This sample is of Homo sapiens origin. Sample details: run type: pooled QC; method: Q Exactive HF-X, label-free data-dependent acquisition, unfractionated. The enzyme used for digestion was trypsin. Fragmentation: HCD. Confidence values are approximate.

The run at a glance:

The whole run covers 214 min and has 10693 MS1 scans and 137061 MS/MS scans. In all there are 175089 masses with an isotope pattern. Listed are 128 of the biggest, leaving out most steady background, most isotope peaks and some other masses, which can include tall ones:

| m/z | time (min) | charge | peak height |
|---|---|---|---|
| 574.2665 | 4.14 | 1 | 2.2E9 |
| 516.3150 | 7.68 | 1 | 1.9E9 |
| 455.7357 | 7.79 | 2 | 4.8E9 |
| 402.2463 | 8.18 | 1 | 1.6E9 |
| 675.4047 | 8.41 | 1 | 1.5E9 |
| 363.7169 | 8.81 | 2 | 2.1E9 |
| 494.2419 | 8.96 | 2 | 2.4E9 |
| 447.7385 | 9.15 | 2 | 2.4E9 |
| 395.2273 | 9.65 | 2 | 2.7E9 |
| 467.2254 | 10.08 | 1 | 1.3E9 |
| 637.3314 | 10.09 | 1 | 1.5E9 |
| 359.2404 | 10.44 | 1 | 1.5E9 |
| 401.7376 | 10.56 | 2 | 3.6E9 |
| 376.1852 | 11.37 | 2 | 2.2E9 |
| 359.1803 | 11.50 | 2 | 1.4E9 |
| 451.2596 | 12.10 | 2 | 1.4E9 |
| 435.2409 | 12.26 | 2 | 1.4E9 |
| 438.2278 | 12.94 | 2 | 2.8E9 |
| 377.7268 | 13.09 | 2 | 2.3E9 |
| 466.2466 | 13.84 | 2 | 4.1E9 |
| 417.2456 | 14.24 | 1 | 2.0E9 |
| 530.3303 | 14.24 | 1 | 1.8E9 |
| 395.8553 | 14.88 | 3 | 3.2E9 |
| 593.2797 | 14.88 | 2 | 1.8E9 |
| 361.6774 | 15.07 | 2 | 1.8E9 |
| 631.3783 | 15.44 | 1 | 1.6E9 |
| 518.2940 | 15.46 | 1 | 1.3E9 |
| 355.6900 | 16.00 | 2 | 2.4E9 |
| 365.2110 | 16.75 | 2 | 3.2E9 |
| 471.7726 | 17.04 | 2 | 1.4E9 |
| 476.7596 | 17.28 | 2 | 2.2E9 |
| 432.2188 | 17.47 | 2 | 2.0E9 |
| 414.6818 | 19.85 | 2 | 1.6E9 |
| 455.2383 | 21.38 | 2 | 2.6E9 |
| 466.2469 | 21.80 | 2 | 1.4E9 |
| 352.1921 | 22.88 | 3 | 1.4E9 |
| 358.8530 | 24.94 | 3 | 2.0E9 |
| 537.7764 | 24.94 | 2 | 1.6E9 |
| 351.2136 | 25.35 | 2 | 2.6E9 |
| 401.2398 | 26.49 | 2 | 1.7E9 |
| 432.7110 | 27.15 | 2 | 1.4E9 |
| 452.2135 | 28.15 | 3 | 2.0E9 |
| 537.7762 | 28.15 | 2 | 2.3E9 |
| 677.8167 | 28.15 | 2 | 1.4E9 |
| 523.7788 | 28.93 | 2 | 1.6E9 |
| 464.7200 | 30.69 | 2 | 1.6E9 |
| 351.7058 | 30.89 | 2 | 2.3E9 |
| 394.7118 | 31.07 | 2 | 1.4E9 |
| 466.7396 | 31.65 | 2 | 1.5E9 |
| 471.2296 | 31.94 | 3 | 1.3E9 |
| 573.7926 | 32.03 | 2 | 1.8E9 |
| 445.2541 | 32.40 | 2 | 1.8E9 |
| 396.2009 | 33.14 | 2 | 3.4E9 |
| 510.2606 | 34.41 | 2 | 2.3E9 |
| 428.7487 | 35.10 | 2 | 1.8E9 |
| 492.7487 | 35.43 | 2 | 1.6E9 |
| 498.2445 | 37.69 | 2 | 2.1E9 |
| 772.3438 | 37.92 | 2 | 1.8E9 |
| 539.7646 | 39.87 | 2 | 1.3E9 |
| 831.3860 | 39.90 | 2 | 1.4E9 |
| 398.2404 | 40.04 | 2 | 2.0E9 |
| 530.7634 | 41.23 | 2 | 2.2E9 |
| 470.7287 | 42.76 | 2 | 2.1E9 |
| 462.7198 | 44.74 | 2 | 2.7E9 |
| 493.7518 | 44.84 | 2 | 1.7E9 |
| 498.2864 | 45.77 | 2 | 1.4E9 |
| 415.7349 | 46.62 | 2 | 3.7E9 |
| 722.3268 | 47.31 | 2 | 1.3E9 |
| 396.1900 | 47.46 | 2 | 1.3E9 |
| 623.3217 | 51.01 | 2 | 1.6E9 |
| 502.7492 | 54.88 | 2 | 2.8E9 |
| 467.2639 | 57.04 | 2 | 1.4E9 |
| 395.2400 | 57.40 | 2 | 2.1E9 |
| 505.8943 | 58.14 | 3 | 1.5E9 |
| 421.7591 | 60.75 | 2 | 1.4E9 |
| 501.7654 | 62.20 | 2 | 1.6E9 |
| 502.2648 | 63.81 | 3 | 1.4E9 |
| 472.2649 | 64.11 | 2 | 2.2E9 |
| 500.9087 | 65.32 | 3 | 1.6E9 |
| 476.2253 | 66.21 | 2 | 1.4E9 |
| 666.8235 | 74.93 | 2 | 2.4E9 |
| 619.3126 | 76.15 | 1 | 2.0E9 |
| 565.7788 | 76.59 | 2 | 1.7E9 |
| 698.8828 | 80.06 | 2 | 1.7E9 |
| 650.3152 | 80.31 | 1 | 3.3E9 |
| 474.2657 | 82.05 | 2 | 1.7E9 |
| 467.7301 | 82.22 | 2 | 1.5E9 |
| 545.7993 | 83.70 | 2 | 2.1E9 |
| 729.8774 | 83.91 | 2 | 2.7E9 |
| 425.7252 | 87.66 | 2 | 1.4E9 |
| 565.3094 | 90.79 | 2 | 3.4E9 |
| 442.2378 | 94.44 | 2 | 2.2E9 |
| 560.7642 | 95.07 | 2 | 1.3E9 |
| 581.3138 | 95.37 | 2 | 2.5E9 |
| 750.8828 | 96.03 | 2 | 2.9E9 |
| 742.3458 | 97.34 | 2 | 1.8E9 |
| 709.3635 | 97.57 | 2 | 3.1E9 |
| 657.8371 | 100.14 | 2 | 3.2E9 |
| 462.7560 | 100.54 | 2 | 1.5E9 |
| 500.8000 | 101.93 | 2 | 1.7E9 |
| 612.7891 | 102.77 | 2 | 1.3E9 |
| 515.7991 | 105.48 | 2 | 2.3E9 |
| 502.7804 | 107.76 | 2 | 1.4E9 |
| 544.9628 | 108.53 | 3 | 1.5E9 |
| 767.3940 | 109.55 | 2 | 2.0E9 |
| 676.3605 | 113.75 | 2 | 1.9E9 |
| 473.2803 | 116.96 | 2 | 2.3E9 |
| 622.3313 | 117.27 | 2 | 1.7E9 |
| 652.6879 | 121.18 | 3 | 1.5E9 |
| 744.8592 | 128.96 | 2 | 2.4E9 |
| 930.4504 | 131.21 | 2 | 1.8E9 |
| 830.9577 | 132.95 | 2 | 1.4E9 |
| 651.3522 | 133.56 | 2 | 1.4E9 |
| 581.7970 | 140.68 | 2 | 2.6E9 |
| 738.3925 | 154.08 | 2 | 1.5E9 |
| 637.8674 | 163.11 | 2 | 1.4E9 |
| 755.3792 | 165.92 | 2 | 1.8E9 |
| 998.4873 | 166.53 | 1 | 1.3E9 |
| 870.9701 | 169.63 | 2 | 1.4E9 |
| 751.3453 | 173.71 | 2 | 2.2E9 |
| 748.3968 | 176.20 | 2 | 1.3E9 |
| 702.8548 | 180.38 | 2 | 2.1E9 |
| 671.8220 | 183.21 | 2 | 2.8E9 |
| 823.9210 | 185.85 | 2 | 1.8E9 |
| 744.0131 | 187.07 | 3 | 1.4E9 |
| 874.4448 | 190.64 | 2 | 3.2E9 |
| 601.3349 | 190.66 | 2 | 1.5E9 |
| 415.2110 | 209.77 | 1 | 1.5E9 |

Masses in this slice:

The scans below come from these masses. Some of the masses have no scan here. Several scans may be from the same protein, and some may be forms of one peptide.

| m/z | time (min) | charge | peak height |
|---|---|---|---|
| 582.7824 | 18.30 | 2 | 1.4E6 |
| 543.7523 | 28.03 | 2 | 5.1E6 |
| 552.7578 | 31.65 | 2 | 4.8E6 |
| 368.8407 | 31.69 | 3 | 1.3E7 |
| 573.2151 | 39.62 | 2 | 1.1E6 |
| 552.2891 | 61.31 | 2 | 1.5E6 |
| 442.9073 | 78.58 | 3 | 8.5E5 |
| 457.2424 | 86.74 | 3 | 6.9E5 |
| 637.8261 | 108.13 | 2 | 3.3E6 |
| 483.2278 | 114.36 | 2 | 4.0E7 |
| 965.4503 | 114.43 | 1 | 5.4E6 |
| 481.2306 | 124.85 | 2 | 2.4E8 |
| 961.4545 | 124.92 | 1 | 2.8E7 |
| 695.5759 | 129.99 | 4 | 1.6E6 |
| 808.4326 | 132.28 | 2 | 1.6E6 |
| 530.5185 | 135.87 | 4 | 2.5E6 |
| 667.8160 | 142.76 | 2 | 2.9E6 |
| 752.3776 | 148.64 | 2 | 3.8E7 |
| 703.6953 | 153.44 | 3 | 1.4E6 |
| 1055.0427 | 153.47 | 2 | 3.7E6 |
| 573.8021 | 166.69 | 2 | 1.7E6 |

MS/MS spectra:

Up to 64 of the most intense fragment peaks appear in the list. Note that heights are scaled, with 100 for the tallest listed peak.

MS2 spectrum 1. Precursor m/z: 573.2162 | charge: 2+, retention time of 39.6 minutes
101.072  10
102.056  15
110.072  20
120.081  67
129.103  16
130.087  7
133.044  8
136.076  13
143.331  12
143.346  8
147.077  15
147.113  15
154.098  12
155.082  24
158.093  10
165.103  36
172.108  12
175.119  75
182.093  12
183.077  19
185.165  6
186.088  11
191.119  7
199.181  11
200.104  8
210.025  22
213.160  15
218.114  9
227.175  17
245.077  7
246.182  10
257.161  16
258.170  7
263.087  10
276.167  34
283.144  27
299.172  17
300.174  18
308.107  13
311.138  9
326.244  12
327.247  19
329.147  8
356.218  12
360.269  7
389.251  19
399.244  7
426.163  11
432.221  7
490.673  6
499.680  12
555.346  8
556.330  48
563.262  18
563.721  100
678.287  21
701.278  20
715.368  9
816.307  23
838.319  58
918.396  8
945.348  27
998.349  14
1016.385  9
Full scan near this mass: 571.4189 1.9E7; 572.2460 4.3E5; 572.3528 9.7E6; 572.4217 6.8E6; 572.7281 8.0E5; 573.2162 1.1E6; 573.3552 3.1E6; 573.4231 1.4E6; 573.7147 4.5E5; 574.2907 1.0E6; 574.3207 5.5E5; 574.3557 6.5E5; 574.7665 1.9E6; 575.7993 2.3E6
Sequence: FC(+57.02)C(+57.02)DMQER, probability 0.99
Protein: Isochorismatase domain-containing protein 1 (ISOC1, Q96CN7)
Interpreted peaks: 101.072 = Q immonium | 102.056 = E immonium | 120.081 = F immonium | 133.044 = C(cam) immonium | 158.093 = y1-NH3+ | 175.119 = y1+ | 308.107 = b2+ | 432.221 = y3+ | 490.673 = y7-H2O++ | 499.680 = y7++ | 563.262 = y4+ | 678.287 = y5+ | 838.319 = y6+ | 998.349 = y7+

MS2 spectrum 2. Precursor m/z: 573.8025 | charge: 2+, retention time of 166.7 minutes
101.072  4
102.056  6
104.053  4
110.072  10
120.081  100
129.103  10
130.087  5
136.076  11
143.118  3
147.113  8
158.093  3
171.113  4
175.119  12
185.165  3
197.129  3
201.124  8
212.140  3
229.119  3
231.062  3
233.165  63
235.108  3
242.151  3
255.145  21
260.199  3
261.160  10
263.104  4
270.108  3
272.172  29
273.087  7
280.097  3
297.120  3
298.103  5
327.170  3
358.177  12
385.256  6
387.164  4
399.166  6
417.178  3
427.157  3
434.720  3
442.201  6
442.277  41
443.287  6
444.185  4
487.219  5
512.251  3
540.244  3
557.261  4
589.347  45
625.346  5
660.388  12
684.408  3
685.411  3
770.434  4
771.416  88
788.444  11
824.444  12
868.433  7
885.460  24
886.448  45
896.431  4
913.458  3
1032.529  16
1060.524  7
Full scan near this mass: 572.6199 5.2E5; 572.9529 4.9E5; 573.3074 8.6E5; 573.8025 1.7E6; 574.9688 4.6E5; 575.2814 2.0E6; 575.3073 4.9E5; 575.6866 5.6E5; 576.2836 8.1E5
Sequence: LFDQ(-17.03)AFGLPR, probability 0.60
Protein: Heat shock protein beta-1 (HSPB1, P04792), if the peptide is right
Interpreted peaks: 120.081 = F immonium | 143.118 = int GL-CO | 158.093 = y1-NH3+ | 171.113 = int GL | 175.119 = y1+ | 233.165 = a2+ | 235.108 = int FD-CO | 255.145 = y2-NH3+ | 261.160 = b2+ | 263.104 = int FD | 272.172 = y2+ | 298.103 = int DQ(-17.03)A | 358.177 = b3-H2O+ | 385.256 = y3+ | 387.164 = int Q(-17.03)AFG | 434.720 = y8-H2O++ | 442.277 = y4+ | 487.219 = b4+ | 540.244 = b5-H2O+ | 589.347 = y5+ | 660.388 = y6+ | 771.416 = y7+ | 868.433 = y8-H2O+ | 886.448 = y8+

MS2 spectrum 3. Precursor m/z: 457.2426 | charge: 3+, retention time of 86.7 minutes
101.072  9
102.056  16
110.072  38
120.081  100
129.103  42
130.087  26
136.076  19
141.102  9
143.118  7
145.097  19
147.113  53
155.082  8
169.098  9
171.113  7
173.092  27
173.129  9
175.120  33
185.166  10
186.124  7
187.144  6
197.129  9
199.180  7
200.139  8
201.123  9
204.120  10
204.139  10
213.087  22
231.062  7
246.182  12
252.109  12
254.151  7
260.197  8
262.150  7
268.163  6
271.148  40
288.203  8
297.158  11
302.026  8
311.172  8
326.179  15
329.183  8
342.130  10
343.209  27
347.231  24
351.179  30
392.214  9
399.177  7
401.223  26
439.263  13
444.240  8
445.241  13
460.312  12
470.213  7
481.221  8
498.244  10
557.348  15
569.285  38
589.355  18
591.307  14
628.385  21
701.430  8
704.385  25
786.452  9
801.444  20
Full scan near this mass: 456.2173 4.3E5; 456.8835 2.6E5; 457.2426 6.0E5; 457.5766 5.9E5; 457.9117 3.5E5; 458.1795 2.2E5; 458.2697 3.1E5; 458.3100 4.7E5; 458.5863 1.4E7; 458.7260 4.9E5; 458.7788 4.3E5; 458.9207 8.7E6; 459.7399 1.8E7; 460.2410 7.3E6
Sequence: VNHFAPDELTVK, probability 0.99
Protein: Heat shock protein beta-1 (HSPB1, P04792)
Interpreted peaks: 102.056 = E immonium | 110.072 = H immonium | 120.081 = F immonium | 129.103 = y1-H2O+ | 130.087 = y1-NH3+ | 141.102 = int AP-CO | 147.113 = y1+ | 169.098 = int AP | 173.129 = int TV-CO | 186.124 = a2+ | 201.123 = int TV | 213.087 = int PD | 246.182 = y2+ | 252.109 = int NH | 342.130 = int PDE | 347.231 = y3+ | 351.179 = b3+ | 392.214 = y7-H2O++ | 399.177 = int NHF | 401.223 = y7++ | 460.312 = y4+ | 470.213 = int NHFA | 481.221 = b4-NH3+ | 498.244 = b4+ | 569.285 = b5+ | 589.355 = y5+ | 704.385 = y6+ | 801.444 = y7+

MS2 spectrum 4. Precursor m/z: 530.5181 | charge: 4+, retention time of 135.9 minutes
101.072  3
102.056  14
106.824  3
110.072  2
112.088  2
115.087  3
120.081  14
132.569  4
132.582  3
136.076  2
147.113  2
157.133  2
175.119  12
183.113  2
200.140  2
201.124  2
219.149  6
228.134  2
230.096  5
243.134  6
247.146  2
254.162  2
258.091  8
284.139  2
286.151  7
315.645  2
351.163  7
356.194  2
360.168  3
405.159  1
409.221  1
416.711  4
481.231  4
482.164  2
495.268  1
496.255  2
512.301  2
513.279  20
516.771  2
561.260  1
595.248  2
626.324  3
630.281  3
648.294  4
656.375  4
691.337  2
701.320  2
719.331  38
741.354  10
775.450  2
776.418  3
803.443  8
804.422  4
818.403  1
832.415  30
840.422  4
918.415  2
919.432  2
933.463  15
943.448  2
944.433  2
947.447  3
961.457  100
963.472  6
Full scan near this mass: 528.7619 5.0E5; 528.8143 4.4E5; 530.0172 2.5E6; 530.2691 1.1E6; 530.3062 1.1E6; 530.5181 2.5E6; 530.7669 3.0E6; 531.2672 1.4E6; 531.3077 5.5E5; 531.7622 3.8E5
Sequence: not identified

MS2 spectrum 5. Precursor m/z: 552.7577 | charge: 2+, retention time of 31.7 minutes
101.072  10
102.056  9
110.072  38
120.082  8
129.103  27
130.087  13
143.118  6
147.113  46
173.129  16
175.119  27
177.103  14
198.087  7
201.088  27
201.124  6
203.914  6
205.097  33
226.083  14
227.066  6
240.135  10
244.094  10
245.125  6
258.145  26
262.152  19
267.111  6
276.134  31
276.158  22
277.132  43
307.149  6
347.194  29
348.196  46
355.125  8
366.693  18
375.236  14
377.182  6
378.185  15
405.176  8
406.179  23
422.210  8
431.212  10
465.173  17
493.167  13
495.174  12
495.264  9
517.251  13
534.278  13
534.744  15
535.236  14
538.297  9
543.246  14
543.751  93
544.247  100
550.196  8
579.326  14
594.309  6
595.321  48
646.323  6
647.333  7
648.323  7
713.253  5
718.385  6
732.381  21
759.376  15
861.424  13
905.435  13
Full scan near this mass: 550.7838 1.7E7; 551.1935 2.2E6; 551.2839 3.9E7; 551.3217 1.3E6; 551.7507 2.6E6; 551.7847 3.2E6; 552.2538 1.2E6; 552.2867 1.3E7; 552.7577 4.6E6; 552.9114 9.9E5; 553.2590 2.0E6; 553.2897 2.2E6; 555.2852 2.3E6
Sequence: QDEHGYISR, probability 0.99
Protein: Heat shock protein beta-1 (HSPB1, P04792)
Interpreted peaks: 101.072 = a1+ | 102.056 = E immonium | 110.072 = H immonium | 173.129 = int IS-CO | 175.119 = y1+ | 201.124 = int IS | 226.083 = b2-H2O+ | 227.066 = b2-NH3+ | 244.094 = b2+ | 245.125 = y2-NH3+ | 262.152 = y2+ | 267.111 = int EH | 355.125 = b3-H2O+ | 366.693 = y6++ | 375.236 = y3+ | 422.210 = y7-H2O++ | 431.212 = y7++ | 493.167 = b4-NH3+ | 538.297 = y4+ | 543.751 = prec-H2O++ | 544.247 = prec-NH3++ | 550.196 = b5-NH3+ | 595.321 = y5+ | 713.253 = b6-NH3+ | 732.381 = y6+ | 861.424 = y7+

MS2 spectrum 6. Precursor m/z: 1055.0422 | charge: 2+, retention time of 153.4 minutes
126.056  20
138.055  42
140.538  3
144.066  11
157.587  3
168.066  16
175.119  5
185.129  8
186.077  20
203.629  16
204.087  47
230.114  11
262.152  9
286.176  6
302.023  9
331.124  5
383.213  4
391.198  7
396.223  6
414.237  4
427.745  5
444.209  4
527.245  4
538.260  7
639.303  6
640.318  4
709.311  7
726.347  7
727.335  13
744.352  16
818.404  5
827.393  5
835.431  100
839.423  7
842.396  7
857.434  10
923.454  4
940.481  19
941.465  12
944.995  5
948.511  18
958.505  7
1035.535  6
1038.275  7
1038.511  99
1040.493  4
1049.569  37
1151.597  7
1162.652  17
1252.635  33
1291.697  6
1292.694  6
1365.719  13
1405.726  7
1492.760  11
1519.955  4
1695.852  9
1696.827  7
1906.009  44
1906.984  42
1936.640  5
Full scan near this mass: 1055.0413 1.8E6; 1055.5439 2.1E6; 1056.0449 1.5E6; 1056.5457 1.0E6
Sequence: LATQSNEITIPVTFESR with O-linked sugar of composition HexNAc1 (+203.079 Da) (unlocalised), probability 0.90
Protein: Heat shock protein beta-1 (HSPB1, P04792)
Interpreted peaks: 138.055 = oxonium HexNAc fragment | 144.066 = oxonium HexNAc fragment | 168.066 = oxonium HexNAc-2H2O | 175.119 = y1+ | 185.129 = b2+ | 186.077 = oxonium HexNAc-H2O | 204.087 = oxonium HexNAc | 230.114 = int TQ | 262.152 = y2+ | 286.176 = b3+ | 331.124 = int SNE | 391.198 = y3+ | 396.223 = b4-H2O+ | 414.237 = b4+ | 444.209 = int SNEI | 538.260 = y4+ | 639.303 = y5+ | 726.347 = b7-H2O+ | 727.335 = b7-NH3+ | 744.352 = b7+ | 818.404 = y7-NH3+ | 835.431 = y7+ | 839.423 = b8-H2O+ | 857.434 = b8+ | 940.481 = b9-H2O+ | 941.465 = b9-NH3+ | 948.511 = y8+ | 1049.569 = y9+ | 1151.597 = b11-NH3+ | 1162.652 = y10+ | 1291.697 = y11+ | 1292.694 = y11+ iso1 | 1405.726 = y12+ | 1492.760 = y13+ | 1906.009 = Y0+

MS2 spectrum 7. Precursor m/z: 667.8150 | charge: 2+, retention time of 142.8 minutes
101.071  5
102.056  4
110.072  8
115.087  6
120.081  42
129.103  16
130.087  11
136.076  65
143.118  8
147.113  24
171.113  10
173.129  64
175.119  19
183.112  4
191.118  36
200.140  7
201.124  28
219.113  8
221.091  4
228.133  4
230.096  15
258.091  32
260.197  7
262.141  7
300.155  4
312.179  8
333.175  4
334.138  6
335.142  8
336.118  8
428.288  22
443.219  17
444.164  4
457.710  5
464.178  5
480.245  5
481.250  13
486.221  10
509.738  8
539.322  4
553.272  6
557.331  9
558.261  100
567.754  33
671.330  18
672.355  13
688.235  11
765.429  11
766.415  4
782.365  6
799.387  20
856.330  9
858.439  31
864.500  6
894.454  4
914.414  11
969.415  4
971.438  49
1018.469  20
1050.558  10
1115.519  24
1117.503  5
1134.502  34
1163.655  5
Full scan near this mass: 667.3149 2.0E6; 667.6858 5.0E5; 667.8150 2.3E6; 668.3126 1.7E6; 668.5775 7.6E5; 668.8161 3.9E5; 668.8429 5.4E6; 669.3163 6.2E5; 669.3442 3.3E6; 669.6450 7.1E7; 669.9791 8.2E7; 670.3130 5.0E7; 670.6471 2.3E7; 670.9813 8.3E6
Sequence: SLYGDQIDMHR, probability 0.99
Protein: Isochorismatase domain-containing protein 1 (ISOC1, Q96CN7)
Interpreted peaks: 101.071 = Q immonium | 110.072 = H immonium | 136.076 = Y immonium | 173.129 = a2+ | 175.119 = y1+ | 183.112 = b2-H2O+ | 201.124 = b2+ | 312.179 = y2+ | 336.118 = int YGD | 443.219 = y3+ | 457.710 = y7++ | 464.178 = int YGDQ | 486.221 = y8++ | 567.754 = y9++ | 671.330 = y5+ | 782.365 = y6-NH3+ | 799.387 = y6+ | 914.414 = y7+ | 971.438 = y8+ | 1134.502 = y9+

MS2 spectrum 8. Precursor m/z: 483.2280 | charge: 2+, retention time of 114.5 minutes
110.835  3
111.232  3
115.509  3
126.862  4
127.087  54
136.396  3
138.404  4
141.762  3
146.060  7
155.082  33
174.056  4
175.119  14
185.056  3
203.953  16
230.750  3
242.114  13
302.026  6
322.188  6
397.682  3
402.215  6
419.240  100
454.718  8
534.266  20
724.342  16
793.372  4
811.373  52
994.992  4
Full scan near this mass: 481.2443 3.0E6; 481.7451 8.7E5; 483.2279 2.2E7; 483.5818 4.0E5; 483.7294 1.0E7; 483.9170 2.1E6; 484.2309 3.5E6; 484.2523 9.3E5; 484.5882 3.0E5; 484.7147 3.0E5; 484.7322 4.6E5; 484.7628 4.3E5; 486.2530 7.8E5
Sequence: GPSW(+3.99)DPFR, probability 0.90
Protein: Heat shock protein beta-1 (HSPB1, P04792)
Interpreted peaks: 127.087 = a2+ | 155.082 = b2+ | 175.119 = y1+ | 242.114 = b3+ | 322.188 = y2+ | 402.215 = y3-NH3+ | 419.240 = y3+ | 454.718 = y7++ | 534.266 = y4+ | 724.342 = y5+ | 811.373 = y6+

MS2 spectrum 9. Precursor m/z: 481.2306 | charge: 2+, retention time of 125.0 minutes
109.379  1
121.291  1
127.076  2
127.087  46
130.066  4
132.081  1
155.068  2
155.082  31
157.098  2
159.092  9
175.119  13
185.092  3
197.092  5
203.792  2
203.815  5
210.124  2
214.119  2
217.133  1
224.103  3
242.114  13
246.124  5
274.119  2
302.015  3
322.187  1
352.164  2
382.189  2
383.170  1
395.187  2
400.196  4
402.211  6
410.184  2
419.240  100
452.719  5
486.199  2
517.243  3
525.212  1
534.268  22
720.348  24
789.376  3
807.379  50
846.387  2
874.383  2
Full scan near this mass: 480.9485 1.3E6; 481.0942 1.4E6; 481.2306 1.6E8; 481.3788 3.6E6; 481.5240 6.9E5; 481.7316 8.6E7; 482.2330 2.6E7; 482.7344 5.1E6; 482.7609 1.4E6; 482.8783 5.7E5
Relative to scan 8, the neutral mass is about 3.99 Da lighter. The peaks in common include scan 8's b2+, b3+, y1+, y2+, y3+ and y4+. Moved by the same mass, divided by the ion's charge: scan 8's y5+ to 720.348, y6+ to 807.379, y7++ to 452.719.
Sequence: GPSWDPFR, probability 0.99
Protein: Heat shock protein beta-1 (HSPB1, P04792)
Interpreted peaks: 127.087 = a2+ | 155.082 = b2+ | 157.098 = int PS-CO | 159.092 = W immonium | 175.119 = y1+ | 185.092 = int PS | 214.119 = a3+ | 224.103 = b3-H2O+ | 242.114 = b3+ | 246.124 = int SW-CO | 274.119 = int SW | 322.187 = y2+ | 352.164 = y5-NH3++ | 395.187 = y6-H2O++ | 402.211 = y3-NH3+ | 410.184 = b4-H2O+ | 419.240 = y3+ | 452.719 = y7++ | 486.199 = int PSWD | 517.243 = y4-NH3+ | 525.212 = b5-H2O+ | 534.268 = y4+ | 720.348 = y5+ | 789.376 = y6-H2O+ | 807.379 = y6+

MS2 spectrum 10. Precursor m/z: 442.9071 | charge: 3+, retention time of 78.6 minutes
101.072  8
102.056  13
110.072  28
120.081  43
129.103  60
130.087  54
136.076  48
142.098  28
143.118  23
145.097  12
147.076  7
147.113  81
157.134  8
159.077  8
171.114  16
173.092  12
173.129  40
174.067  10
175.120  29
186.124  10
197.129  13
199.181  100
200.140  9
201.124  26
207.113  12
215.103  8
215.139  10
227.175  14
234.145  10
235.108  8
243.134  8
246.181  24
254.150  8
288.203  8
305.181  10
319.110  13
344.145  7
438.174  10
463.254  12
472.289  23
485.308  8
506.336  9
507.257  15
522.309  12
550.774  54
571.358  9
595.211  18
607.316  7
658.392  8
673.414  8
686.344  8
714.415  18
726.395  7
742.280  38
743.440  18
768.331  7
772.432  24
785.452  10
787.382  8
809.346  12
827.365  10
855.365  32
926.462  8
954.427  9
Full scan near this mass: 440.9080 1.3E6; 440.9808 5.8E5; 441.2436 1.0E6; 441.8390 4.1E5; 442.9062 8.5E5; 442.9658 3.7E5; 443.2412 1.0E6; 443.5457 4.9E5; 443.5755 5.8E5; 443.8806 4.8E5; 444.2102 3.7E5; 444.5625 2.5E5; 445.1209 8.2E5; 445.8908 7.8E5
Sequence: LISSD(-18.01)GHEFIVK, probability 0.70; LISS(-18.01)DGHEFIVK, probability 0.15; LISSDGHE(-18.01)FIVK, probability 0.05
The fragments leave the site open.
Protein: Elongin-C (ELOC, Q15369)
Interpreted peaks (first sequence): 102.056 = E immonium | 110.072 = H immonium | 120.081 = F immonium | 129.103 = y1-H2O+ | 130.087 = y1-NH3+ | 147.113 = y1+ | 199.181 = a2+ | 227.175 = b2+ | 246.181 = y2+ | 506.336 = y4+ | 507.257 = y9++ | 550.774 = y10++ | 607.316 = y11++ | 772.432 = y6+

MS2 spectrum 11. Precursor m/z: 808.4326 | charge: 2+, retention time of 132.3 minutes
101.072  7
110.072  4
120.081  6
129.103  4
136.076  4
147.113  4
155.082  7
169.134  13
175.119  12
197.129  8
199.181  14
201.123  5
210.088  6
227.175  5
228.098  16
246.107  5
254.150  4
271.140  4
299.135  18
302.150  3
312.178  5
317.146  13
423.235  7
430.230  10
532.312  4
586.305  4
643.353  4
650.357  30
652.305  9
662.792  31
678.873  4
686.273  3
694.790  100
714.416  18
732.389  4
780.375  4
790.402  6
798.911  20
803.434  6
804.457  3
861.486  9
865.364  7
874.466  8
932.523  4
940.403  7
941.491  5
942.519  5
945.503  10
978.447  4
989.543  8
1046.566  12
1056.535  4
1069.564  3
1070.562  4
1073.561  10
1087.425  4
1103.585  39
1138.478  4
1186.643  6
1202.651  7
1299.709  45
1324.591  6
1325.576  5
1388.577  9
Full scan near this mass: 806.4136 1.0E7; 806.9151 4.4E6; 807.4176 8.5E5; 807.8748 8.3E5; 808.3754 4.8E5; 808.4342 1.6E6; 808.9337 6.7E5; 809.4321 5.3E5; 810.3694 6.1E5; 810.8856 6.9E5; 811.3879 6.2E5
Sequence: STQLLQAAAAEASLNK, probability 0.90
Protein: AP2-associated protein kinase 1 (AAK1, Q2M2I8)
Interpreted peaks: 101.072 = Q immonium | 129.103 = y1-H2O+ | 147.113 = y1+ | 271.140 = int QAA | 299.135 = b3-H2O+ | 317.146 = b3+ | 430.230 = b4+ | 532.312 = y5+ | 732.389 = y7+ | 803.434 = y8+ | 874.466 = y9+ | 945.503 = y10+ | 1056.535 = y11-NH3+ | 1073.561 = y11+ | 1186.643 = y12+
Probably mixed in: GSTAPVGGGAFPTIVER, charge 2, m/z 808.43; its peaks: 175.119 = y1+ | 246.107 = b3+ | 714.416 = y6+ | 861.486 = y7+ | 932.523 = y8+ | 989.543 = y9+ | 1046.566 = y10+ | 1103.585 = y11+ | 1202.651 = y12+ | 1299.709 = y13+

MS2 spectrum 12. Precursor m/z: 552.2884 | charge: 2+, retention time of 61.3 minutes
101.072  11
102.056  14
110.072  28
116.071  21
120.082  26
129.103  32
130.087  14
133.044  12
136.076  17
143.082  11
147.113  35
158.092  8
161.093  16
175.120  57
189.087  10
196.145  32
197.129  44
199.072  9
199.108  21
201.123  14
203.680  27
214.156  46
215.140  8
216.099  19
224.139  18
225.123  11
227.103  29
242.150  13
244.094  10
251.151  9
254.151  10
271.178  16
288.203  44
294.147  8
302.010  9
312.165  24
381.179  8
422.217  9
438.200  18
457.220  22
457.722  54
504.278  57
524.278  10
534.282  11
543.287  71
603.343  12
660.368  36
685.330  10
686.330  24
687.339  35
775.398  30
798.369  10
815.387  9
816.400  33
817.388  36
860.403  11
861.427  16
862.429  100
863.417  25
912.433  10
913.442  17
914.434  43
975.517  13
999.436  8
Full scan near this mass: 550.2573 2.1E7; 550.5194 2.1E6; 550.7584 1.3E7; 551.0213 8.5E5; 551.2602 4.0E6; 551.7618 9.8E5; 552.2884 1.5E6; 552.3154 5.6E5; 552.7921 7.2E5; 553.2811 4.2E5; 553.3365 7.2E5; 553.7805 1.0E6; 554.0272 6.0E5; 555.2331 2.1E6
Sequence: QLSS(+27.99)GVSEIR, probability 0.90
Protein: Heat shock protein beta-1 (HSPB1, P04792)
Interpreted peaks: 101.072 = a1+ | 102.056 = E immonium | 158.092 = y1-NH3+ | 175.120 = y1+ | 201.123 = int LS | 214.156 = a2+ | 224.139 = b2-H2O+ | 225.123 = b2-NH3+ | 242.150 = b2+ | 271.178 = y2-NH3+ | 288.203 = y2+ | 504.278 = y4+ | 543.287 = prec-H2O++ | 603.343 = y5+ | 660.368 = y6+ | 687.339 = b7+ | 775.398 = y7+ | 798.369 = b8-H2O+ | 862.429 = y8+ | 912.433 = b9-NH3+ | 975.517 = y9+

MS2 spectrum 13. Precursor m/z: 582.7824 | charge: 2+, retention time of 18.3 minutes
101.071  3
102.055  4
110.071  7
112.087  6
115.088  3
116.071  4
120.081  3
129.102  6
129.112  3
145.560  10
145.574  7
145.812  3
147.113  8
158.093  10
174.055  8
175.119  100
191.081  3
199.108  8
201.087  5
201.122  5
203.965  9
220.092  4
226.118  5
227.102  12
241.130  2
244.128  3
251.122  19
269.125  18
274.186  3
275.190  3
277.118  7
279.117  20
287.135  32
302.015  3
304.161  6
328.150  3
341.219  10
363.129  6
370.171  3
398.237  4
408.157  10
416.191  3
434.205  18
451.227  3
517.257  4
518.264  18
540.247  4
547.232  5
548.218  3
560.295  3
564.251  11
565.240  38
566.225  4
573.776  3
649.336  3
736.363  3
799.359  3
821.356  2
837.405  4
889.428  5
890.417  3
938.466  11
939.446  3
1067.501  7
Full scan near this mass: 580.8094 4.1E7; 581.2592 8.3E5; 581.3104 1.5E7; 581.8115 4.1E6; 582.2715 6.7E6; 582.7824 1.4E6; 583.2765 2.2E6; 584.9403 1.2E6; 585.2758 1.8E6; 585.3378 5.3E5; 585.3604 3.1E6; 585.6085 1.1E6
Sequence: PETTSTC(+57.02)QLK, probability 0.90
Protein: Thrombospondin type-1 domain-containing protein 4 (THSD4, Q6ZMP0)
Interpreted peaks: 101.071 = Q immonium | 102.055 = E immonium | 129.102 = y1-H2O+ | 147.113 = y1+ | 199.108 = a2+ | 227.102 = b2+ | 328.150 = b3+ | 573.776 = prec-H2O++ | 649.336 = y5+ | 736.363 = y6+ | 837.405 = y7+ | 938.466 = y8+ | 1067.501 = y9+

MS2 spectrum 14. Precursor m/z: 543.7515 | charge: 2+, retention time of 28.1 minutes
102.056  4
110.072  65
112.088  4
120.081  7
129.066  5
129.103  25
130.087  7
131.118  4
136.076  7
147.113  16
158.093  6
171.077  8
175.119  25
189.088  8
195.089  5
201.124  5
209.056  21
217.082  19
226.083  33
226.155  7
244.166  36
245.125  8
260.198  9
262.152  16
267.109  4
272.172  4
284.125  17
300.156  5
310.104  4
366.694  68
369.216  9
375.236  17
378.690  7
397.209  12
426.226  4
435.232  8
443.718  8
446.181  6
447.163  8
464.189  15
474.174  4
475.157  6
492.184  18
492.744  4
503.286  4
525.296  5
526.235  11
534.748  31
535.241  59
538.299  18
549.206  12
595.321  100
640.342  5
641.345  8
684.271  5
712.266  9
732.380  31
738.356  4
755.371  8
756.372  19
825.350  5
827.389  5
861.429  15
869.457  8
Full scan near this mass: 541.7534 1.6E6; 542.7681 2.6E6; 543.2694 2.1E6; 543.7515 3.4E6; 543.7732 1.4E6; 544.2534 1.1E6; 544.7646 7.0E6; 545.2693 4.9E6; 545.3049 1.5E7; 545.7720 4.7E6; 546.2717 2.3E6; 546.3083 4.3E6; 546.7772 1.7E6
Relative to scan 5, this peptide measures about 18.01 Da lighter. The peaks in common include that scan's y1+, y2+, y3+, y4+, y5+, y6+, y6++ and y7+. Shifted by that mass: scan 5's b2+ to 226.083.
Sequence: QD(-18.01)EHGYISR, probability 0.90
Protein: Heat shock protein beta-1 (HSPB1, P04792)
Interpreted peaks: 102.056 = E immonium | 110.072 = H immonium | 112.088 = R-NH3 immonium | 136.076 = Y immonium | 158.093 = y1-NH3+ | 175.119 = y1+ | 195.089 = int HG | 201.124 = int IS | 209.056 = b2-NH3+ | 226.083 = b2+ | 245.125 = y2-NH3+ | 262.152 = y2+ | 267.109 = int EH | 366.694 = y6++ | 375.236 = y3+ | 464.189 = a4+ | 474.174 = b4-H2O+ | 475.157 = b4-NH3+ | 492.184 = b4+ | 534.748 = prec-H2O++ | 535.241 = prec-NH3++ | 538.299 = y4+ | 549.206 = b5+ | 595.321 = y5+ | 684.271 = a6+ | 712.266 = b6+ | 732.380 = y6+ | 825.350 = b7+ | 861.429 = y7+

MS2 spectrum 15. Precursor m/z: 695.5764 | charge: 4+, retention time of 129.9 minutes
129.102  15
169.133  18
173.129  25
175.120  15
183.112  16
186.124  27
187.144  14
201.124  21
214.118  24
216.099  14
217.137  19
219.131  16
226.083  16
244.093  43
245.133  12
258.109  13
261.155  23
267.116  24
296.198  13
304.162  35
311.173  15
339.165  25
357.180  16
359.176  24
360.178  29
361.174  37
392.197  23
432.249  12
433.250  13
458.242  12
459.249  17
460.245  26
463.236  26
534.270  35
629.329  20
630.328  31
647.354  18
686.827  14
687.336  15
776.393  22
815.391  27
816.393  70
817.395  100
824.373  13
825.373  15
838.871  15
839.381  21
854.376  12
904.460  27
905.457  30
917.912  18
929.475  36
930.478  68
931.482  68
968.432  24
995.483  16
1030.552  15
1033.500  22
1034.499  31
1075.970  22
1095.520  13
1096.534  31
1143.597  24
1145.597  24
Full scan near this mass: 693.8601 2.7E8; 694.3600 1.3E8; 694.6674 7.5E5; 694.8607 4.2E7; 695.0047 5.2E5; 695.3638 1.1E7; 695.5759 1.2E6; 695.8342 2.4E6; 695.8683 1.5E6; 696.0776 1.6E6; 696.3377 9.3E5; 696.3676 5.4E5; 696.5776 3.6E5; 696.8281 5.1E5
Sequence: unidentified

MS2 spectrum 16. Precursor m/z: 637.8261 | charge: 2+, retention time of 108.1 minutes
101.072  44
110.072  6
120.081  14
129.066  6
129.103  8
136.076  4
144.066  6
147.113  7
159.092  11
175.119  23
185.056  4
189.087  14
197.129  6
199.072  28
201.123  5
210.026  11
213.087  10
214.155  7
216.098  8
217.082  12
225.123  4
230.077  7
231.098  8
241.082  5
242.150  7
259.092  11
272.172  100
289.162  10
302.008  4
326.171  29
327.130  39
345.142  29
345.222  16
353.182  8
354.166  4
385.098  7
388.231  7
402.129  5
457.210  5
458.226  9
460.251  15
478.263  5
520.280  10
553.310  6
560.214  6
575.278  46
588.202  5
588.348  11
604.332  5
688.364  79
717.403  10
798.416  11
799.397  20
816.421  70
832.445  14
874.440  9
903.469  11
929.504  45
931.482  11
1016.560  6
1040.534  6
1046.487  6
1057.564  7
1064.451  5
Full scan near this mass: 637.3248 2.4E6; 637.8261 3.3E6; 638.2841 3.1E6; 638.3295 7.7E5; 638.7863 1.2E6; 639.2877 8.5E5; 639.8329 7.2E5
Sequence: EELADLQETVK, probability 0.90
Protein: Leucine-rich repeat flightless-interacting protein 2 (LRRFIP2, Q9Y608)
Interpreted peaks: 101.072 = Q immonium | 129.103 = y1-H2O+ | 147.113 = y1+ | 231.098 = a2+ | 241.082 = b2-H2O+ | 259.092 = b2+ | 354.166 = b3-H2O+ | 604.332 = y5+ | 717.403 = y6+ | 799.397 = b7+ | 832.445 = y7+ | 903.469 = y8+ | 1016.560 = y9+
Probably mixed in: DNDGWLTSDPR, charge 2, m/z 638.28; its peaks: 175.119 = y1+ | 230.077 = b2+ | 272.172 = y2+ | 402.129 = b4+ | 575.278 = y5+ | 588.202 = b5+ | 688.364 = y6+ | 874.440 = y7+ | 1046.487 = y9+

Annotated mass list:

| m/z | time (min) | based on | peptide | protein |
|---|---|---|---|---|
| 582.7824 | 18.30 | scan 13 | PETTSTC(+57.02)QLK | THSD4 |
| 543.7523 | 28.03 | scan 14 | QD(-18.01)EHGYISR | HSPB1 |
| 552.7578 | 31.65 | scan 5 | QDEHGYISR | HSPB1 |
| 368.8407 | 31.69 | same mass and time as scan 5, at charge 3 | QDEHGYISR | HSPB1 |
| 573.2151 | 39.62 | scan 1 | FC(+57.02)C(+57.02)DMQER | ISOC1 |
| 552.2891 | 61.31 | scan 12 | QLSS(+27.99)GVSEIR | HSPB1 |
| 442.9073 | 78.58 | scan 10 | LISSD(-18.01)GHEFIVK (site uncertain) | ELOC |
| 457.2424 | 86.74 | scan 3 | VNHFAPDELTVK | HSPB1 |
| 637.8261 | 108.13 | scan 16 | EELADLQETVK | LRRFIP2 |
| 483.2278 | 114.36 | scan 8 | GPSW(+3.99)DPFR | HSPB1 |
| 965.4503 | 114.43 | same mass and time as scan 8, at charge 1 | GPSW(+3.99)DPFR | HSPB1 |
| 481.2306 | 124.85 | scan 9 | GPSWDPFR | HSPB1 |
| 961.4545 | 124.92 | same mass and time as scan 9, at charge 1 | GPSWDPFR | HSPB1 |
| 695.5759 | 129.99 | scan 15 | unassigned | - |
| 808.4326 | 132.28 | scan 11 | STQLLQAAAAEASLNK | AAK1 |
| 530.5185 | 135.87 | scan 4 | unassigned | - |
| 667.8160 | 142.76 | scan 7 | SLYGDQIDMHR | ISOC1 |
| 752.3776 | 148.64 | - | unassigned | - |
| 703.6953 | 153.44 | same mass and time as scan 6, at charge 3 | LATQSNEITIPVTFESR plus O-linked sugar of composition HexNAc1 (+203.079 Da), site not determined | HSPB1 |
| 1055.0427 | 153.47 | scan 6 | LATQSNEITIPVTFESR with O-linked sugar of composition HexNAc1 (+203.079 Da) (unlocalised) | HSPB1 |
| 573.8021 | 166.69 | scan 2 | LFDQ(-17.03)AFGLPR (uncertain) | HSPB1, if the peptide is right |

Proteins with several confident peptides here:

- Scans 1 and 7: 2 peptides of Isochorismatase domain-containing protein 1 (ISOC1, Q96CN7). These scans cover residues 56-66 and 118-125 of its 298 residues.
- Scans 3, 5, 6, 8, 9, 12 and 14: 5 peptides of Heat shock protein beta-1 (HSPB1, P04792). These scans cover residues 13-20, 80-89, 101-112, 128-136 and 172-188 of its 205 residues. Scan 2 may belong here too.